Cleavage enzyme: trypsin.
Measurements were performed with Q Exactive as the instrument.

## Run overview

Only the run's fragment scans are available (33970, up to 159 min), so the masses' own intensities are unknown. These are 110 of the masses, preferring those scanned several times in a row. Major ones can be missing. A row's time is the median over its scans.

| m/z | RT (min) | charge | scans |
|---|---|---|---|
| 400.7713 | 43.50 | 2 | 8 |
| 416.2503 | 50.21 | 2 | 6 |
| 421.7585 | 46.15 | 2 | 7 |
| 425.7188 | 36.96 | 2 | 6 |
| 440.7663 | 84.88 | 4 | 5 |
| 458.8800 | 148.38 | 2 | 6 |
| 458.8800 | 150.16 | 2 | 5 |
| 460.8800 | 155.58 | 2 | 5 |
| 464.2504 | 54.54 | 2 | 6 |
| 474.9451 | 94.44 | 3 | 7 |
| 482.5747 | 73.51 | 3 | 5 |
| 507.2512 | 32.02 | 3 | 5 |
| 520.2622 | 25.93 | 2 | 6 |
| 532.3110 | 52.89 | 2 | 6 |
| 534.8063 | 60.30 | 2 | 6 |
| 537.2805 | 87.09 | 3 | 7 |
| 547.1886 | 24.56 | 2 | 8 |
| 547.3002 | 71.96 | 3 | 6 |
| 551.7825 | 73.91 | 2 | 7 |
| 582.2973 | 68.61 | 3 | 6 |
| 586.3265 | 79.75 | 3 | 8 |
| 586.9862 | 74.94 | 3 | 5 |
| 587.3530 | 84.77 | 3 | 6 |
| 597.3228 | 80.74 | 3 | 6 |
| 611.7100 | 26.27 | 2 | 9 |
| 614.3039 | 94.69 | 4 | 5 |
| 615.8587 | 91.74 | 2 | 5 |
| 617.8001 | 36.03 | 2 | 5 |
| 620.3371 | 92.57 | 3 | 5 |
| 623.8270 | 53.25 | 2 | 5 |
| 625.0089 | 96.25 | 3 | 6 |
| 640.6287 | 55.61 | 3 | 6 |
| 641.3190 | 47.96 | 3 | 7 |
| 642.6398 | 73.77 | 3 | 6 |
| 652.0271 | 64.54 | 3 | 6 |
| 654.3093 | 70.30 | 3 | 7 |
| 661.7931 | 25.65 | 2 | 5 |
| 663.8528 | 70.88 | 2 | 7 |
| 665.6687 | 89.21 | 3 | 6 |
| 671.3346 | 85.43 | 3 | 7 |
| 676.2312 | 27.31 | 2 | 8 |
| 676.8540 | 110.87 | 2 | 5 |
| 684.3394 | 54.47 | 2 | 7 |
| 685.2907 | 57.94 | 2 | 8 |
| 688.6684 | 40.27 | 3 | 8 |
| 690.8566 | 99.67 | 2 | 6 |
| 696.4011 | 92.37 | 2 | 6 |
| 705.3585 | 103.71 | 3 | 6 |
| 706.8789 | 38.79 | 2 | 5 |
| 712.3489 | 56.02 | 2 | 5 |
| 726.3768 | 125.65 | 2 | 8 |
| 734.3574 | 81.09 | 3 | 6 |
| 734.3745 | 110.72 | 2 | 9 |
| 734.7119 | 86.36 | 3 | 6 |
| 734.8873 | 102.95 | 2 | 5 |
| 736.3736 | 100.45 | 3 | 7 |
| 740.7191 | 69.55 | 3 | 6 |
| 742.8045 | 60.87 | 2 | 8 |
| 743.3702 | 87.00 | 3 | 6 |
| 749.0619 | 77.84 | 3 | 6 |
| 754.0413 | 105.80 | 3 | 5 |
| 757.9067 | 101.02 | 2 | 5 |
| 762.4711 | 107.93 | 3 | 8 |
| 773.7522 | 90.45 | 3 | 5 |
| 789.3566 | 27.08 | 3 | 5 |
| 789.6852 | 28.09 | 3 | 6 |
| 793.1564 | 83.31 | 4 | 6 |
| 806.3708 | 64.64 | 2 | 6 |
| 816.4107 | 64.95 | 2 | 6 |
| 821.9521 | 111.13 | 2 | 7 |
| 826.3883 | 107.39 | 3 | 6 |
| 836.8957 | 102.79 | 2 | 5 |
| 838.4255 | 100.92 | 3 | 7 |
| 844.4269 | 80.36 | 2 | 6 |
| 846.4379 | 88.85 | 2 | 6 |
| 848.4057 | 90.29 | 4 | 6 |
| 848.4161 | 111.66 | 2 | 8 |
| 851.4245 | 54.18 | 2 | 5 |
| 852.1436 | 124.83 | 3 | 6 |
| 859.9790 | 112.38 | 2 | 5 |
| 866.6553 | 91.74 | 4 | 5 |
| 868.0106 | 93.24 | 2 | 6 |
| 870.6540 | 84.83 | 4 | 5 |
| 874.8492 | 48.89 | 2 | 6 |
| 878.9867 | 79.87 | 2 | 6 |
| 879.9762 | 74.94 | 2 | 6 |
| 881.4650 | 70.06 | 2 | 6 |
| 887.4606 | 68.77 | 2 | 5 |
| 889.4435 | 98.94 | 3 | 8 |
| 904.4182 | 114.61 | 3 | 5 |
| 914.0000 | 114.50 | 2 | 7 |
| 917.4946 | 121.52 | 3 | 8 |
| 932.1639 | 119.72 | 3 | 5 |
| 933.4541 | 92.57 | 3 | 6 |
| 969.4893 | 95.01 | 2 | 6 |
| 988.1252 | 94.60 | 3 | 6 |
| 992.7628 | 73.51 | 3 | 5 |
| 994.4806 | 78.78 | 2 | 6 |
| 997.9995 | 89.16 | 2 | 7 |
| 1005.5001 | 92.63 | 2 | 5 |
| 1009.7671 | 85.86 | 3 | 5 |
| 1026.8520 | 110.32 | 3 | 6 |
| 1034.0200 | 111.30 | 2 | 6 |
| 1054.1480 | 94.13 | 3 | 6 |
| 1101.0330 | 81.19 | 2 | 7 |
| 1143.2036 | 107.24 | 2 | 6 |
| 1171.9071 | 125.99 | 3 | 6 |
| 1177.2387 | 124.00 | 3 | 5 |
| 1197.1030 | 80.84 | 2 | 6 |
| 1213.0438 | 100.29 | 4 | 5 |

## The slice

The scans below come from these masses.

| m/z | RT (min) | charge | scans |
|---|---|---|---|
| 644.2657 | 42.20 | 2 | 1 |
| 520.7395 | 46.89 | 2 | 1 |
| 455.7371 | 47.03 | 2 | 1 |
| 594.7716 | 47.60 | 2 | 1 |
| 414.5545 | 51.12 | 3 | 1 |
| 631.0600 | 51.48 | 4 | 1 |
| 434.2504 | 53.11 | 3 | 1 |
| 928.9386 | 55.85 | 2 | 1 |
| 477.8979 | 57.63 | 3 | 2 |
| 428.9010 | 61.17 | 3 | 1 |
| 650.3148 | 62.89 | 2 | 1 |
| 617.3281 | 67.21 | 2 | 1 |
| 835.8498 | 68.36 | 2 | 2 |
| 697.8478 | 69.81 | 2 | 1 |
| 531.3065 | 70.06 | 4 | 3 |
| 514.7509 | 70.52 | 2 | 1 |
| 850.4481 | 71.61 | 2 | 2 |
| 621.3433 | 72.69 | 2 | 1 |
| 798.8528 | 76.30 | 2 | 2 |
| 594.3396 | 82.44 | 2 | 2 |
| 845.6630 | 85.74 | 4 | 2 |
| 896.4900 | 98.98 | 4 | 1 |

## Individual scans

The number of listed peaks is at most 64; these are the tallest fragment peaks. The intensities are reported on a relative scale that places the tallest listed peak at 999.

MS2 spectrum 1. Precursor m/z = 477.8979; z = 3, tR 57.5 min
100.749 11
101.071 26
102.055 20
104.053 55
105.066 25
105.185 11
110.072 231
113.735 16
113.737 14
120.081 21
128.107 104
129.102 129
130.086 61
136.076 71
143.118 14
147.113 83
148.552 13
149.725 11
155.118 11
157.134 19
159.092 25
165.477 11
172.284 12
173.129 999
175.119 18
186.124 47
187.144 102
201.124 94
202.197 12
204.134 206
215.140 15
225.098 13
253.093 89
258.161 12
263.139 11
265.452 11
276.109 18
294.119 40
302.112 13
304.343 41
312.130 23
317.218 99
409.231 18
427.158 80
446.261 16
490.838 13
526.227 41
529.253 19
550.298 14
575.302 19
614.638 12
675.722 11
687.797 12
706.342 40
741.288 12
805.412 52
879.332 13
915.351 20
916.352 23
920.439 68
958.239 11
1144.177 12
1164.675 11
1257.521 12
Identified fragments: [(173.129, "a2"), (110.072, "H immonium"), (204.134, "y2"), (129.102, "y1-H2O"), (317.218, "y3"), (201.124, "b2"), (253.093, "internal HD"), (147.113, "y1"), (427.158, "internal SSHD"), (920.439, "y8"), (130.086, "y1-NH3"), (104.053, "M immonium"), (805.412, "y7"), (186.124, "y2-H2O"), (706.342, "y6"), (294.119, "internal SSH-H2O"), (312.130, "internal SSH"), (102.055, "E immonium"), (529.253, "y9 2+"), (575.302, "y5"), (446.261, "y4"), (225.098, "internal SH")]
Peptide matches:
1) SISSHDVMEELGK	very strong

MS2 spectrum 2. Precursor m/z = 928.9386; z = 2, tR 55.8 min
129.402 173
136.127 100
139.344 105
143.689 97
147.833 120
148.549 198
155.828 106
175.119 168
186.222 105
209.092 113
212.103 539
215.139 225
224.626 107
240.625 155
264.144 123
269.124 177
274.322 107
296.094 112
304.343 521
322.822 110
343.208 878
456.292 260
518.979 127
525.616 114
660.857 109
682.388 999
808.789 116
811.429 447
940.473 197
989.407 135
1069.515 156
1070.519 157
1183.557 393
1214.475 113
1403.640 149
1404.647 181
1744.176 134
Identified fragments: [(682.388, "y6"), (343.208, "y3"), (212.103, "internal PN"), (811.429, "y7"), (1183.557, "y10"), (456.292, "y4"), (215.139, "a2"), (940.473, "y8"), (1404.647, "y12 M+1"), (269.124, "internal PNG"), (175.119, "y1"), (1070.519, "y9 M+1"), (1069.515, "y9"), (1403.640, "y12")]
Peptide matches:
1) EIPNGYNEEEPEIPAR	very strong

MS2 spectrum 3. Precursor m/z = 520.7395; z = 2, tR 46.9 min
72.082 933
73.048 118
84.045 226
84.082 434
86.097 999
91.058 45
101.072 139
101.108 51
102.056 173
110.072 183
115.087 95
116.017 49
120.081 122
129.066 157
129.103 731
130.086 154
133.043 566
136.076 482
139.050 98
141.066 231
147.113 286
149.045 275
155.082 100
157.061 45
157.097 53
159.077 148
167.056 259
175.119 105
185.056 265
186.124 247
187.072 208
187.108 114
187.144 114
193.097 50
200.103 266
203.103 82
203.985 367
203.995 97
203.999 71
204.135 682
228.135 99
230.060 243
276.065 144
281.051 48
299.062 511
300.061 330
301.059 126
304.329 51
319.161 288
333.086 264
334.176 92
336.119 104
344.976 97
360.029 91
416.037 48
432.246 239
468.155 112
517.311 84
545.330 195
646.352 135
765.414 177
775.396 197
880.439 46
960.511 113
Identified fragments: [(86.097, "L/I immonium"), (129.103, "y1-H2O"), (204.135, "y2"), (133.043, "a1"), (136.076, "Y immonium"), (84.082, "K-NH3 immonium"), (319.161, "y3"), (147.113, "y1"), (333.086, "b3"), (186.124, "y2-H2O"), (432.246, "y4"), (545.330, "y5"), (765.414, "y7"), (130.086, "y1-NH3"), (276.065, "b2"), (187.108, "y2-NH3"), (336.119, "internal DGY"), (334.176, "internal GYI"), (101.108, "K immonium"), (880.439, "y8")]
Peptide matches:
1) C[+57.0215]DGYILDGK	very strong

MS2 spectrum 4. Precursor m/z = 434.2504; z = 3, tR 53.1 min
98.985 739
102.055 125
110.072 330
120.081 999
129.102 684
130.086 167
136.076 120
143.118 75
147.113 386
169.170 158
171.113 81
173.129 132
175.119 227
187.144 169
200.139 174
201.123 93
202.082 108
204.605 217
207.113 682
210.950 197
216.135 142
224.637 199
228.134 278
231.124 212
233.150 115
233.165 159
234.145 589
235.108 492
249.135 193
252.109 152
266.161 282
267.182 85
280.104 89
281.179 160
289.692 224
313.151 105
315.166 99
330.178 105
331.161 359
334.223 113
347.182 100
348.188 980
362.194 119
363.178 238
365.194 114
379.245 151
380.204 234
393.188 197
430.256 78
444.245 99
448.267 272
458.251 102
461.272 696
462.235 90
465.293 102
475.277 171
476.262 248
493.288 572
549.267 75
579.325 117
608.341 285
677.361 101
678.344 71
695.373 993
Identified fragments: [(120.081, "F immonium"), (695.373, "y6"), (348.188, "y3"), (461.272, "y4"), (129.102, "y1-H2O"), (207.113, "internal SF-CO"), (234.145, "y2"), (493.288, "b4"), (235.108, "internal SF"), (147.113, "y1"), (331.161, "y3-NH3"), (110.072, "H immonium"), (608.341, "y5"), (266.161, "b2"), (228.134, "internal NL"), (476.262, "b4-NH3"), (363.178, "b3-NH3"), (380.204, "b3"), (249.135, "b2-NH3"), (200.139, "internal NL-CO"), (475.277, "b4-H2O"), (130.086, "y1-NH3"), (252.109, "internal HN"), (216.135, "y2-H2O"), (173.129, "internal IS-CO"), (362.194, "b3-H2O"), (365.194, "internal HNL"), (202.082, "internal NS"), (330.178, "y3-H2O"), (465.293, "a4"), (677.361, "y6-H2O"), (444.245, "y4-NH3"), (315.166, "internal INS"), (201.123, "internal IS"), (462.235, "internal SFIN"), (678.344, "y6-NH3")]
Peptide matches:
1) KHNLISFINSK	very strong

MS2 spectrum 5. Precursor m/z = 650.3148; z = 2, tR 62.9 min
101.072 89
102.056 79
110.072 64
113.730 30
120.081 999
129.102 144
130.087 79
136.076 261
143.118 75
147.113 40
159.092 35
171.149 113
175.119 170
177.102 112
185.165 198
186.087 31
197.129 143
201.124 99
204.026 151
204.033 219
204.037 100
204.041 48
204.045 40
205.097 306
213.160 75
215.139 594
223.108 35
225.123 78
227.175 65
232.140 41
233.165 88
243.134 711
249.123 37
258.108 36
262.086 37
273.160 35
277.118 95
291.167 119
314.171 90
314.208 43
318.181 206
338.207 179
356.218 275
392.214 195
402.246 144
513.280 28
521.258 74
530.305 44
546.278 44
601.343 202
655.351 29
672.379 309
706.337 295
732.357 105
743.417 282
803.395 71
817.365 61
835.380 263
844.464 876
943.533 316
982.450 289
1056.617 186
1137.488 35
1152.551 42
Identified fragments: [(120.081, "F immonium"), (205.097, "b2"), (706.337, "y7"), (982.450, "y9"), (835.380, "y8"), (318.181, "b3"), (392.214, "y4"), (129.102, "y1-H2O"), (291.167, "y3"), (177.102, "a2"), (101.072, "Q immonium"), (130.087, "y1-NH3"), (102.056, "E immonium"), (521.258, "y5"), (817.365, "y8-H2O"), (1152.551, "y11"), (147.113, "y1")]
Peptide matches:
1) FGLFEGQETGSK	very strong
Probable co-eluting peptide: EILVTAAAQGIGR, 2+, precursor 649.88. Ions: y1 175.119, y2 232.140, b2 243.134, b3 356.218, y4 402.246, y5 530.305, y6 601.343, y7 672.379, y8 743.417, y9 844.464, y10 943.533, y11 1056.617

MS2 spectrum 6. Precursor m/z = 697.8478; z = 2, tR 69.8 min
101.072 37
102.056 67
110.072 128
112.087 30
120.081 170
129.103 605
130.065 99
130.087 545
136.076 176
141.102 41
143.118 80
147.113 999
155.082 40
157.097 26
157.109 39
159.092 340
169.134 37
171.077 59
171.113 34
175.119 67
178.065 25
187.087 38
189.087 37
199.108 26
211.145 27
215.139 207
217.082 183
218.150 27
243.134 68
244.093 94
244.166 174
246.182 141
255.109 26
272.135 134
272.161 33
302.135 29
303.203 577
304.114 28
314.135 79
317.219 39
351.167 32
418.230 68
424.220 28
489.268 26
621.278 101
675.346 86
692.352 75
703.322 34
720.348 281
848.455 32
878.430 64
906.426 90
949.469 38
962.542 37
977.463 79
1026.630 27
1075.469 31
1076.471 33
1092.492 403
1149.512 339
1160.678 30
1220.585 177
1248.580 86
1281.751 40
Identified fragments: [(147.113, "y1"), (129.103, "y1-H2O"), (303.203, "y3"), (130.087, "y1-NH3"), (1092.492, "b8"), (159.092, "W immonium"), (1149.512, "b9"), (720.348, "b5"), (1220.585, "y10-H2O"), (136.076, "Y immonium"), (246.182, "y2"), (272.135, "b2"), (621.278, "b4"), (244.093, "internal ADG"), (906.426, "b6"), (1248.580, "b10"), (675.346, "y6"), (977.463, "b7"), (692.352, "a5"), (418.230, "y4"), (878.430, "a6"), (949.469, "a7"), (703.322, "b5-NH3"), (1076.471, "b8-NH3 M+1"), (1075.469, "b8-NH3"), (112.087, "R-NH3 immonium"), (489.268, "y5"), (157.097, "internal GV"), (255.109, "b2-NH3")]
Peptide matches:
1) RDWYVWADGVK	very strong

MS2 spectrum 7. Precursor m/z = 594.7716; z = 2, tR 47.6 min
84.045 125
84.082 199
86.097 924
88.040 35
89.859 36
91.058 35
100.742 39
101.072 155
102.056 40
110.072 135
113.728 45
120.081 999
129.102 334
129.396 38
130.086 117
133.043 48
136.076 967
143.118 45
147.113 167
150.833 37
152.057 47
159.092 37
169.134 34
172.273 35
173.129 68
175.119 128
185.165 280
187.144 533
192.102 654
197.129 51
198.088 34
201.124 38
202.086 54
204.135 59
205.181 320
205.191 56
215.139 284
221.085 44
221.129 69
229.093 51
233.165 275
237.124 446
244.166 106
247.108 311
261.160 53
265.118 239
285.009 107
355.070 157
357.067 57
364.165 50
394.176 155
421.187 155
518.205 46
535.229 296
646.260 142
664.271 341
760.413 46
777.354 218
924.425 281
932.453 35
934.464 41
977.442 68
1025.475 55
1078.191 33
Identified fragments: [(120.081, "F immonium"), (136.076, "Y immonium"), (86.097, "L/I immonium"), (237.124, "a2"), (664.271, "y6"), (129.102, "y1-H2O"), (247.108, "b2-H2O"), (535.229, "y5"), (924.425, "y8"), (233.165, "internal FI-CO"), (265.118, "b2"), (777.354, "y7"), (84.082, "K-NH3 immonium"), (147.113, "y1"), (421.187, "y4"), (394.176, "b3-H2O"), (646.260, "y6-H2O"), (84.045, "E-H2O immonium"), (130.086, "y1-NH3"), (204.135, "y2"), (1025.475, "y9"), (261.160, "internal FI"), (364.165, "y3"), (133.043, "C(cam) immonium"), (518.205, "y5-NH3"), (102.056, "E immonium")]
Peptide matches:
1) YTFIENGC[+57.0215]GK	very strong

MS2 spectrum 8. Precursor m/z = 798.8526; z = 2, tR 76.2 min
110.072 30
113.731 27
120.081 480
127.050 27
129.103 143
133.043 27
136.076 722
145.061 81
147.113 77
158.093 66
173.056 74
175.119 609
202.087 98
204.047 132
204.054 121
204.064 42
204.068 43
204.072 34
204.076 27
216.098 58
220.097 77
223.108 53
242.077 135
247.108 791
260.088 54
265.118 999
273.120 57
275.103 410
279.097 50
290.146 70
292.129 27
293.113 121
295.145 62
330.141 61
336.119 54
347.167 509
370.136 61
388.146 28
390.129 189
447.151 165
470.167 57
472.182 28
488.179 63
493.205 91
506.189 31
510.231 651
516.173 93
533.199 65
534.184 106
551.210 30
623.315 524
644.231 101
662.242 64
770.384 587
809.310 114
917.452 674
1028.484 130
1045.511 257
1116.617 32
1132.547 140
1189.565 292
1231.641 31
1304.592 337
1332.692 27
Identified fragments: [(265.118, "a2"), (136.076, "Y immonium"), (917.452, "y7"), (510.231, "y4"), (175.119, "y1"), (770.384, "y6"), (623.315, "y5"), (347.167, "y3"), (120.081, "F immonium"), (275.103, "b2-H2O"), (1304.592, "y11"), (1189.565, "y10"), (1045.511, "y8"), (390.129, "b3-H2O"), (447.151, "b4-H2O"), (1132.547, "y9"), (242.077, "internal DGS-H2O"), (1028.484, "y8-NH3"), (293.113, "b2"), (809.310, "b7-H2O"), (534.184, "b5-H2O"), (493.205, "y4-NH3"), (145.061, "internal GS"), (173.056, "internal DG"), (290.146, "y2"), (158.093, "y1-NH3"), (662.242, "b6-H2O"), (295.145, "internal FF"), (330.141, "y3-NH3"), (216.098, "internal SQ"), (273.120, "y2-NH3"), (260.088, "internal DGS"), (336.119, "internal YDG"), (279.097, "internal YD"), (388.146, "internal DGSQ"), (127.050, "internal GS-H2O")]
Peptide matches:
1) EYDGSQFFLYGDR	very strong

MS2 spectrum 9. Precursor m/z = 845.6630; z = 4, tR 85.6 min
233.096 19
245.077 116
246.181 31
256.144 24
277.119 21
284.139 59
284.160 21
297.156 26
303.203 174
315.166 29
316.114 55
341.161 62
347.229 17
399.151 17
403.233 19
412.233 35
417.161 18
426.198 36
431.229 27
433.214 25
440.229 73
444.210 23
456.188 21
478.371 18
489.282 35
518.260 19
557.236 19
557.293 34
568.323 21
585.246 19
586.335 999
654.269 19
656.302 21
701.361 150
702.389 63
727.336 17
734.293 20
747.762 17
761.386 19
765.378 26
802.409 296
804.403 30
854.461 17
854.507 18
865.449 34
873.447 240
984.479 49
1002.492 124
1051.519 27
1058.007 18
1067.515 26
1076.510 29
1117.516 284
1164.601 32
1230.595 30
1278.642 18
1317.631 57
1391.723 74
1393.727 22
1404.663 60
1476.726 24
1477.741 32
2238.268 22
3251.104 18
Identified fragments: no assignments
Peptide matches: none found

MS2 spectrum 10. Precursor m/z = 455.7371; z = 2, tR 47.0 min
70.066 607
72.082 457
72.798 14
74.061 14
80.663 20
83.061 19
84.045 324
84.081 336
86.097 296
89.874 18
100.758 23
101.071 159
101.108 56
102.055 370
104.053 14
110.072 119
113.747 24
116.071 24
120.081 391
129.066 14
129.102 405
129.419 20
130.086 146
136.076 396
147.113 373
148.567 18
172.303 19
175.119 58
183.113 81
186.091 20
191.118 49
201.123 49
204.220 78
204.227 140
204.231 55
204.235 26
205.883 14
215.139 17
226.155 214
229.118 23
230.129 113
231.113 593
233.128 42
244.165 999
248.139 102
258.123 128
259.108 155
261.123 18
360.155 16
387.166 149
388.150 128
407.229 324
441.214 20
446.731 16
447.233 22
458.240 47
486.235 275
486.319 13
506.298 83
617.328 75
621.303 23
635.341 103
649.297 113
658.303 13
Identified fragments: [(244.165, "y2"), (70.066, "P immonium"), (72.082, "V immonium"), (129.102, "y1-H2O"), (136.076, "Y immonium"), (120.081, "F immonium"), (147.113, "y1"), (102.055, "E immonium"), (84.081, "K-NH3 immonium"), (407.229, "y3"), (84.045, "E-H2O immonium"), (486.235, "b4-H2O"), (226.155, "y2-H2O"), (101.071, "a1"), (259.108, "b2-NH3"), (387.166, "b3-H2O"), (130.086, "y1-NH3"), (258.123, "b2-H2O"), (388.150, "b3-NH3"), (649.297, "b5-H2O"), (635.341, "y5"), (248.139, "a2"), (506.298, "y4"), (617.328, "y5-H2O"), (101.108, "K immonium"), (201.123, "internal EV-CO"), (233.128, "internal YP-CO"), (229.118, "internal EV"), (261.123, "internal YP"), (446.731, "precursor-H2O 2+")]
Peptide matches:
1) QFEVYPK	strong

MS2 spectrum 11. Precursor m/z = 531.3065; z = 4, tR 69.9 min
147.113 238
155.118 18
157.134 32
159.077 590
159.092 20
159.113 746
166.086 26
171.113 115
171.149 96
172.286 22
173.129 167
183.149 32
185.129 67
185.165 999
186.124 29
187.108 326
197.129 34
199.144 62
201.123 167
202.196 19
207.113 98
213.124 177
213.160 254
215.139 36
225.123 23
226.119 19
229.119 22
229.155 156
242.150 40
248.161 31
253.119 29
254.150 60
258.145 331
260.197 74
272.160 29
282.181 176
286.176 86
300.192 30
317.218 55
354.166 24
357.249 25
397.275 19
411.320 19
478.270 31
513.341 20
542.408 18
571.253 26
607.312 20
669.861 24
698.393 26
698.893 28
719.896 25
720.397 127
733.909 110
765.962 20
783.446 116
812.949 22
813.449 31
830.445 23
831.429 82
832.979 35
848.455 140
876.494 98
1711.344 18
Identified fragments: [(159.077, "b2"), (258.145, "b3"), (147.113, "y1"), (282.181, "internal VLS-H2O"), (783.446, "y13 2+"), (733.909, "y12 2+"), (876.494, "y15 2+"), (286.176, "internal SVV"), (832.979, "y14 2+"), (248.161, "y2"), (300.192, "internal VLS"), (698.893, "y11 2+ M+1"), (698.393, "y11 2+")]
Peptide matches:
1) SAVLSVVAFSPRERIVYTK	very strong

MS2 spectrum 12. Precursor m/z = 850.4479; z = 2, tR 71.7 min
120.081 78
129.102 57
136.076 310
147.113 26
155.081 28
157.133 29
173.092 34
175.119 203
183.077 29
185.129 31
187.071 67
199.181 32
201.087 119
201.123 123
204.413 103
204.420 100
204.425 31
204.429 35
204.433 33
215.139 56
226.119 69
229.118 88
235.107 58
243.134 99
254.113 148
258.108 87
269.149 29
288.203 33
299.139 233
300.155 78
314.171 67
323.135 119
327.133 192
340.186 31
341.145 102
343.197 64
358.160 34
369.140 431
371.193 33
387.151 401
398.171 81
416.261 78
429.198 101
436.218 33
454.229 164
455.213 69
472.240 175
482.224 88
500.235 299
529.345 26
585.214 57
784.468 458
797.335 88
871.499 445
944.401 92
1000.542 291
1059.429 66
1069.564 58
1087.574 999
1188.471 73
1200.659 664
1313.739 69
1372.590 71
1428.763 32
Identified fragments: [(1087.574, "y10"), (1200.659, "y11"), (784.468, "y7"), (871.499, "y8"), (369.140, "b4-H2O"), (387.151, "b4"), (500.235, "b5"), (1000.542, "y9"), (175.119, "y1"), (472.240, "a5"), (254.113, "b3-H2O"), (201.123, "internal IS"), (201.087, "b2"), (482.224, "b5-H2O"), (229.118, "internal DI"), (258.108, "internal AAD"), (416.261, "y3"), (300.155, "internal ADI"), (1313.739, "y12"), (187.071, "internal AD"), (1069.564, "y10-H2O"), (173.092, "a2"), (288.203, "y2"), (371.193, "internal AADI"), (1428.763, "y13"), (185.129, "internal AL"), (183.077, "b2-H2O"), (157.133, "internal AL-CO"), (529.345, "y4")]
Peptide matches:
1) EAADIISESPSALQLR	very strong

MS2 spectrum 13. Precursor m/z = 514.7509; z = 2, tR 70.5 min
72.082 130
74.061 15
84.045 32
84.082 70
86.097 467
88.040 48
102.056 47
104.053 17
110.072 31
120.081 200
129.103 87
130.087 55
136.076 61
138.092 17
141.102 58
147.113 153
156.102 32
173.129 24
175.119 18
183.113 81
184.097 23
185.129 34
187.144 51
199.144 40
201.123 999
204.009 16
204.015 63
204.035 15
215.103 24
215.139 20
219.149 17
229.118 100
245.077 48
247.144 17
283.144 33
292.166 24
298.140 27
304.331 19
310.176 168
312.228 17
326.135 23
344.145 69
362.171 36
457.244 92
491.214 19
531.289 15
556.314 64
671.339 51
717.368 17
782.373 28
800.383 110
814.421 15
Identified fragments: [(201.123, "a2"), (86.097, "L/I immonium"), (120.081, "F immonium"), (310.176, "y2"), (147.113, "y1"), (72.082, "V immonium"), (800.383, "y6"), (229.118, "b2"), (457.244, "y3"), (129.103, "y1-H2O"), (84.082, "K-NH3 immonium"), (344.145, "internal EDV"), (556.314, "y4"), (136.076, "Y immonium"), (130.087, "y1-NH3"), (671.339, "y5"), (88.040, "a1"), (245.077, "internal ED"), (102.056, "E immonium"), (362.171, "internal DVF"), (84.045, "E-H2O immonium"), (782.373, "y6-H2O"), (215.103, "internal DV"), (292.166, "y2-H2O"), (326.135, "internal EDV-H2O"), (491.214, "internal EDVF"), (247.144, "internal VF"), (219.149, "internal VF-CO")]
Peptide matches:
1) DLEDVFYK	very strong

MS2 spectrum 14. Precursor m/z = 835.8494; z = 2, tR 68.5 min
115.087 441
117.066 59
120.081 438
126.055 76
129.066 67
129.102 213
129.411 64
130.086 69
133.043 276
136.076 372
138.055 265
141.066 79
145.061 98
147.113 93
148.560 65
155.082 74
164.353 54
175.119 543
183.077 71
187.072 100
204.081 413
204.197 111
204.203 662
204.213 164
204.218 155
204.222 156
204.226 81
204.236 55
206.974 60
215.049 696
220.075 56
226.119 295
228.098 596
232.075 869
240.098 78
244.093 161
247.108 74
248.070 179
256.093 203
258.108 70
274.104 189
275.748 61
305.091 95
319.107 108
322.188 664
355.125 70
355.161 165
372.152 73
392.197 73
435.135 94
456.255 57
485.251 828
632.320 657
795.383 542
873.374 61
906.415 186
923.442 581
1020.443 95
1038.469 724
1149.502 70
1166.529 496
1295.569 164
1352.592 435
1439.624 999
Identified fragments: [(1439.624, "y11"), (232.075, "b2"), (485.251, "y3"), (1038.469, "y7"), (322.188, "y2"), (632.320, "y4"), (923.442, "y6"), (175.119, "y1"), (795.383, "y5"), (1166.529, "y8"), (120.081, "F immonium"), (1352.592, "y10"), (204.081, "a2"), (136.076, "Y immonium"), (133.043, "C(cam) immonium"), (256.093, "internal SGE-H2O"), (274.104, "internal SGE"), (906.415, "y6-NH3"), (248.070, "internal C[+57.0215]S"), (1295.569, "y9"), (244.093, "internal QD"), (319.107, "b3"), (187.072, "internal GE"), (145.061, "internal SG"), (305.091, "internal C[+57.0215]SG"), (240.098, "internal EQ-H2O"), (372.152, "internal QDQ"), (258.108, "internal EQ"), (1149.502, "y8-NH3"), (117.066, "internal SG-CO"), (220.075, "internal C[+57.0215]S-CO")]
Peptide matches:
1) AC[+57.0215]SGEQDQYFYFR	very strong

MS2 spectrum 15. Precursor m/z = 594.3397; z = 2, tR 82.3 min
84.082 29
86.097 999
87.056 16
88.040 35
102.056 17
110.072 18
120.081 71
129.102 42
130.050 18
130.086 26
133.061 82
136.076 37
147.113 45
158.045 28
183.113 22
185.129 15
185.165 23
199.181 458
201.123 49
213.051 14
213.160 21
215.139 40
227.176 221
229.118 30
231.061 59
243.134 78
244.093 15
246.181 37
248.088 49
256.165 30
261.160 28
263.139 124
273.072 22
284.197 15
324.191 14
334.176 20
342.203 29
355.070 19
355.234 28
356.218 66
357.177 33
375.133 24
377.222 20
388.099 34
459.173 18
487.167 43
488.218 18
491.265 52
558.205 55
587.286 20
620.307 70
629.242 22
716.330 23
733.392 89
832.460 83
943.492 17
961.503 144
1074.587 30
Identified fragments: [(86.097, "L/I immonium"), (199.181, "a2"), (227.176, "b2"), (961.503, "y8"), (733.392, "y6"), (832.460, "y7"), (243.134, "internal LE"), (620.307, "y5"), (356.218, "b3"), (491.265, "y4"), (201.123, "internal EV-CO"), (147.113, "y1"), (129.102, "y1-H2O"), (215.139, "internal LE-CO"), (246.181, "y2"), (357.177, "internal IEN"), (1074.587, "y9"), (229.118, "internal EV"), (84.082, "K-NH3 immonium"), (342.203, "internal LEV"), (130.086, "y1-NH3"), (375.133, "internal ENM"), (185.165, "internal VI-CO"), (213.160, "internal VI"), (377.222, "y3"), (488.218, "internal IENM"), (943.492, "y8-H2O"), (102.056, "E immonium"), (87.056, "N immonium"), (244.093, "internal EN"), (324.191, "internal LEV-H2O")]
Peptide matches:
1) ILEVIENMVK	very strong

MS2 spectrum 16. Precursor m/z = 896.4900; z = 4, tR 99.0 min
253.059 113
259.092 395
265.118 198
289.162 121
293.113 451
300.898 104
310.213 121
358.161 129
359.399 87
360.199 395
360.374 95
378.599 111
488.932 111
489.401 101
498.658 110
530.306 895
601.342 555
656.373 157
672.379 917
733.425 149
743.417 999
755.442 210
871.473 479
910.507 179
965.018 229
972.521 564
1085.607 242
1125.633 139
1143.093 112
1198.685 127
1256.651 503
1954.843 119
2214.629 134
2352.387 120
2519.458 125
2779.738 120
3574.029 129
Identified fragments: [(743.417, "y8"), (672.379, "y7"), (530.306, "y5"), (972.521, "y10"), (601.342, "y6"), (871.473, "y9"), (360.199, "y3"), (259.092, "internal EE"), (1085.607, "y11"), (755.442, "b7"), (656.373, "b6"), (1125.633, "b10"), (358.161, "internal VEE"), (1198.685, "y12"), (289.162, "y2"), (1143.093, "b20 2+")]
Peptide matches:
1) SRLEAVVQNKPQLSETFVEEVILTQAAAGIANR isolated at M+1	strong

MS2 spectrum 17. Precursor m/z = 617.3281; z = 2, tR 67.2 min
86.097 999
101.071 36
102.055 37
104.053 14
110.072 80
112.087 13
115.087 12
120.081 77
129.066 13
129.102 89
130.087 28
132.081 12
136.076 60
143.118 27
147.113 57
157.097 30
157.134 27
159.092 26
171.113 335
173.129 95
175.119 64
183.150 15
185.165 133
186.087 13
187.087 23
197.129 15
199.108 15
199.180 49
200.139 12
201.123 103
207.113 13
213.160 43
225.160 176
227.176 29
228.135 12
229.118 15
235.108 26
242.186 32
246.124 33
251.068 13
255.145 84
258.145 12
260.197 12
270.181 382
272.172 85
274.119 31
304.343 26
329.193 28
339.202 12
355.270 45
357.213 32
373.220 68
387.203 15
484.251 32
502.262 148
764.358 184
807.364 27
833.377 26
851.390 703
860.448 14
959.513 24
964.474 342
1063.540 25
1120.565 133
Identified fragments: [(86.097, "L/I immonium"), (851.390, "y7"), (270.181, "b3"), (964.474, "y8"), (171.113, "b2"), (764.358, "y6"), (502.262, "y4"), (185.165, "internal VI-CO"), (1120.565, "y10"), (201.123, "internal IS"), (173.129, "internal IS-CO"), (129.102, "internal GV-CO"), (272.172, "y2"), (255.145, "y2-NH3"), (120.081, "F immonium"), (373.220, "y3"), (175.119, "y1"), (213.160, "internal VI"), (102.055, "E immonium"), (242.186, "a3"), (484.251, "y4-H2O"), (357.213, "internal GVIS"), (157.097, "internal GV"), (143.118, "a2"), (235.108, "internal SF"), (833.377, "y7-H2O"), (1063.540, "y9"), (199.108, "internal TP"), (207.113, "internal SF-CO"), (112.087, "R-NH3 immonium")]
Peptide matches:
1) IGVISFDETPR	very strong

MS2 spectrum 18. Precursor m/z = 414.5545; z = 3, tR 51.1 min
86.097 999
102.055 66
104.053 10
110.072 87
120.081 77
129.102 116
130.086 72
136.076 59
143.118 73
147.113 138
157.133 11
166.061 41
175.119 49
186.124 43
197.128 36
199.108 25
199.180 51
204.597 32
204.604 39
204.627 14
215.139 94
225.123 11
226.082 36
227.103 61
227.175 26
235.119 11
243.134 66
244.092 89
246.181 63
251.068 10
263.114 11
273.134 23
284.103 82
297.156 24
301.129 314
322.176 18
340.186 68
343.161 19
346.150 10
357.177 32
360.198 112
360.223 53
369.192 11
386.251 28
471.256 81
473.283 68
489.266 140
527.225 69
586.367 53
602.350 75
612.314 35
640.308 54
Identified fragments: [(86.097, "L/I immonium"), (301.129, "b2"), (489.266, "y4"), (147.113, "y1"), (129.102, "y1-H2O"), (360.198, "y9 3+"), (215.139, "internal EL-CO"), (244.092, "internal EN"), (110.072, "H immonium"), (471.256, "y4-H2O"), (602.350, "y5"), (130.086, "y1-NH3"), (527.225, "b4"), (340.186, "internal PEL"), (102.055, "E immonium"), (243.134, "internal EL"), (246.181, "y2"), (227.103, "internal PE"), (136.076, "Y immonium"), (640.308, "b5"), (360.223, "y3"), (199.180, "internal LL-CO"), (226.082, "internal EN-H2O"), (612.314, "a5"), (357.177, "internal LEN"), (227.175, "internal LL"), (199.108, "internal PE-CO"), (273.134, "a2"), (343.161, "internal ENV"), (322.176, "internal PEL-H2O"), (225.123, "internal EL-H2O"), (235.119, "internal HP")]
Peptide matches:
1) YHPELLENVK	very strong

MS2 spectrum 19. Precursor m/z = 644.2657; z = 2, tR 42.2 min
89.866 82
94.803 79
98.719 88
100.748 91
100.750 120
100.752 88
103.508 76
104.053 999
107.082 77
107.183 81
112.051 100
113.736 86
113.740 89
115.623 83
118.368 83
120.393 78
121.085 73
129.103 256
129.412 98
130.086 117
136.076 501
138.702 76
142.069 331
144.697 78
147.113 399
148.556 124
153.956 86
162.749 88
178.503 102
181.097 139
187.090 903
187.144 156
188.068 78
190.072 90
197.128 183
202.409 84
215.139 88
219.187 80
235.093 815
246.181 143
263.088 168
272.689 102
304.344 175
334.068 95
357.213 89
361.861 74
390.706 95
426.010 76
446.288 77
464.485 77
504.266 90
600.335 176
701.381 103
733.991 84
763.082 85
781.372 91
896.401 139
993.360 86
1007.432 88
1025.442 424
Identified fragments: [(104.053, "M immonium"), (235.093, "a2"), (136.076, "Y immonium"), (1025.442, "y8"), (147.113, "y1"), (129.103, "y1-H2O"), (263.088, "b2"), (246.181, "y2"), (896.401, "y7"), (130.086, "y1-NH3"), (781.372, "y6"), (504.266, "y4"), (357.213, "y3-H2O"), (1007.432, "y8-H2O")]
Peptide matches:
1) MMEDYNEEVK	very strong

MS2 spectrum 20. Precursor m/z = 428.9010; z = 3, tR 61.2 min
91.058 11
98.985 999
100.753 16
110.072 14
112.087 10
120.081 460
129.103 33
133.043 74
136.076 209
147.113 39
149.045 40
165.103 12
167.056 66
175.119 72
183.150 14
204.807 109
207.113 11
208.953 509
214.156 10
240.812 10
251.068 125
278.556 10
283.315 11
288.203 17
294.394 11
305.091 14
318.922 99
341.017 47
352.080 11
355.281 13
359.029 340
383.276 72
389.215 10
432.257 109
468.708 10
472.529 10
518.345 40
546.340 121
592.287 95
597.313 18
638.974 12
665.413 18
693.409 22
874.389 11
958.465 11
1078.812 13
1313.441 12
Identified fragments: [(120.081, "F immonium"), (136.076, "Y immonium"), (546.340, "b4"), (432.257, "y4"), (592.287, "y5"), (133.043, "C(cam) immonium"), (175.119, "y1"), (383.276, "b3"), (518.345, "a4"), (693.409, "b5"), (665.413, "a5"), (288.203, "y2"), (305.091, "internal C[+57.0215]GS"), (355.281, "a3"), (112.087, "R-NH3 immonium")]
Peptide matches:
1) RLIYFC[+57.0215]GSIR	very strong

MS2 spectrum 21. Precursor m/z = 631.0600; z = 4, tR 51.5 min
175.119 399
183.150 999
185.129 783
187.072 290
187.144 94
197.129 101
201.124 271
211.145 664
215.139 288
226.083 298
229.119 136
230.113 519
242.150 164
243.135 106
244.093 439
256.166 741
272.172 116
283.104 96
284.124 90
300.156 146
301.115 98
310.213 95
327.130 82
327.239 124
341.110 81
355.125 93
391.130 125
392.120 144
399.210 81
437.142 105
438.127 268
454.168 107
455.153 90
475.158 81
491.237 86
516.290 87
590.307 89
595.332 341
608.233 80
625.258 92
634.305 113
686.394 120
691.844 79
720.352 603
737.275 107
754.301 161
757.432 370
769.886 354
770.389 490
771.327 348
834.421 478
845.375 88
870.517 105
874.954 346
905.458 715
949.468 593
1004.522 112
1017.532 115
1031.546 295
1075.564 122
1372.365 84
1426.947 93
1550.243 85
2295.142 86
Identified fragments: [(720.352, "y12 2+"), (949.468, "y8"), (770.389, "y13 2+ M+1"), (175.119, "y1"), (769.886, "y13 2+"), (771.327, "b8"), (874.954, "y15 2+"), (595.332, "y5"), (754.301, "b8-NH3"), (300.156, "b3"), (301.115, "internal ENG"), (283.104, "internal ENG-H2O"), (310.213, "internal PLV"), (625.258, "b7-NH3"), (284.124, "internal GEP"), (491.237, "internal GNYR"), (399.210, "y3"), (691.844, "y11 2+")]
Peptide matches:
1) AVENGNGEPLVGNYRPPC[+57.0215]PVHSR isolated at M+2	weak
2) AVENGN[+0.9840]GEPLVGNYRPPC[+57.0215]PVHSR isolated at M+1	very weak
3) AVEN[+0.9840]GNGEPLVGNYRPPC[+57.0215]PVHSR isolated at M+1	very weak
The extra dalton could be deamidation or an isotope peak.

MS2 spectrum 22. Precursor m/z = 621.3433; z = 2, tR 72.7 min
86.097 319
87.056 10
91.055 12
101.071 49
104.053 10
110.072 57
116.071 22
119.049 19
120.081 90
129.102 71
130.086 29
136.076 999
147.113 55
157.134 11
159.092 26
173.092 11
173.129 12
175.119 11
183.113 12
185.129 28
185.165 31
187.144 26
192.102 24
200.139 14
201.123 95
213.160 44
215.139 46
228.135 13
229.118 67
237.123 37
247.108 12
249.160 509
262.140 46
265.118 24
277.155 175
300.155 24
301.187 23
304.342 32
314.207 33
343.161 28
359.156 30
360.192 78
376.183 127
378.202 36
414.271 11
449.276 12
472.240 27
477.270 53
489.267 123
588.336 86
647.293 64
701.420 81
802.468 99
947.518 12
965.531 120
Identified fragments: [(136.076, "Y immonium"), (249.160, "a2"), (86.097, "L/I immonium"), (277.155, "b2"), (376.183, "y3"), (489.267, "y4"), (965.531, "y8"), (802.468, "y7"), (588.336, "y5"), (701.420, "y6"), (360.192, "internal LYT-H2O"), (129.102, "y1-H2O"), (147.113, "y1"), (477.270, "internal YTLV"), (262.140, "y2"), (215.139, "internal TL"), (213.160, "internal LV"), (237.123, "internal YT-CO"), (378.202, "internal LYT"), (314.207, "internal TLV"), (185.165, "internal LV-CO"), (359.156, "y3-NH3"), (130.086, "y1-NH3"), (343.161, "internal IND"), (472.240, "y4-NH3"), (187.144, "internal TL-CO"), (265.118, "internal YT"), (200.139, "internal IN-CO"), (228.135, "internal IN"), (247.108, "internal YT-H2O"), (947.518, "y8-H2O"), (87.056, "N immonium")]
Peptide matches:
1) YLYTLVINDK	very strong

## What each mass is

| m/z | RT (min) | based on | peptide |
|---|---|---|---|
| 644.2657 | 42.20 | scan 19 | MMEDYNEEVK |
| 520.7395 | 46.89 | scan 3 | C[+57.0215]DGYILDGK |
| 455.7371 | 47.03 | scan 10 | QFEVYPK |
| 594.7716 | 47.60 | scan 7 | YTFIENGC[+57.0215]GK |
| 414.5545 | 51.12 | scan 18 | YHPELLENVK |
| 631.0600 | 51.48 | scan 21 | AVENGNGEPLVGNYRPPC[+57.0215]PVHSR isolated at M+2 (uncertain) |
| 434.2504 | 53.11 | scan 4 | KHNLISFINSK |
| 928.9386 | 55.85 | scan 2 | EIPNGYNEEEPEIPAR |
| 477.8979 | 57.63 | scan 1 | SISSHDVMEELGK |
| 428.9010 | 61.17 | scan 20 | RLIYFC[+57.0215]GSIR |
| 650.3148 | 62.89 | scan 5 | FGLFEGQETGSK |
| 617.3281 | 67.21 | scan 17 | IGVISFDETPR |
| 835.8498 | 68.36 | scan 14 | AC[+57.0215]SGEQDQYFYFR |
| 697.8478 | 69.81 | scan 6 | RDWYVWADGVK |
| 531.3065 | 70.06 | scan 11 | SAVLSVVAFSPRERIVYTK |
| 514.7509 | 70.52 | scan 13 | DLEDVFYK |
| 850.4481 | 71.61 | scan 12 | EAADIISESPSALQLR |
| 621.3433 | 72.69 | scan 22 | YLYTLVINDK |
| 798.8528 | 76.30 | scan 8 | EYDGSQFFLYGDR |
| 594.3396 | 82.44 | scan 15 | ILEVIENMVK |
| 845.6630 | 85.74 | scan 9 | unknown |
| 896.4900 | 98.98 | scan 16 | SRLEAVVQNKPQLSETFVEEVILTQAAAGIANR isolated at M+1 |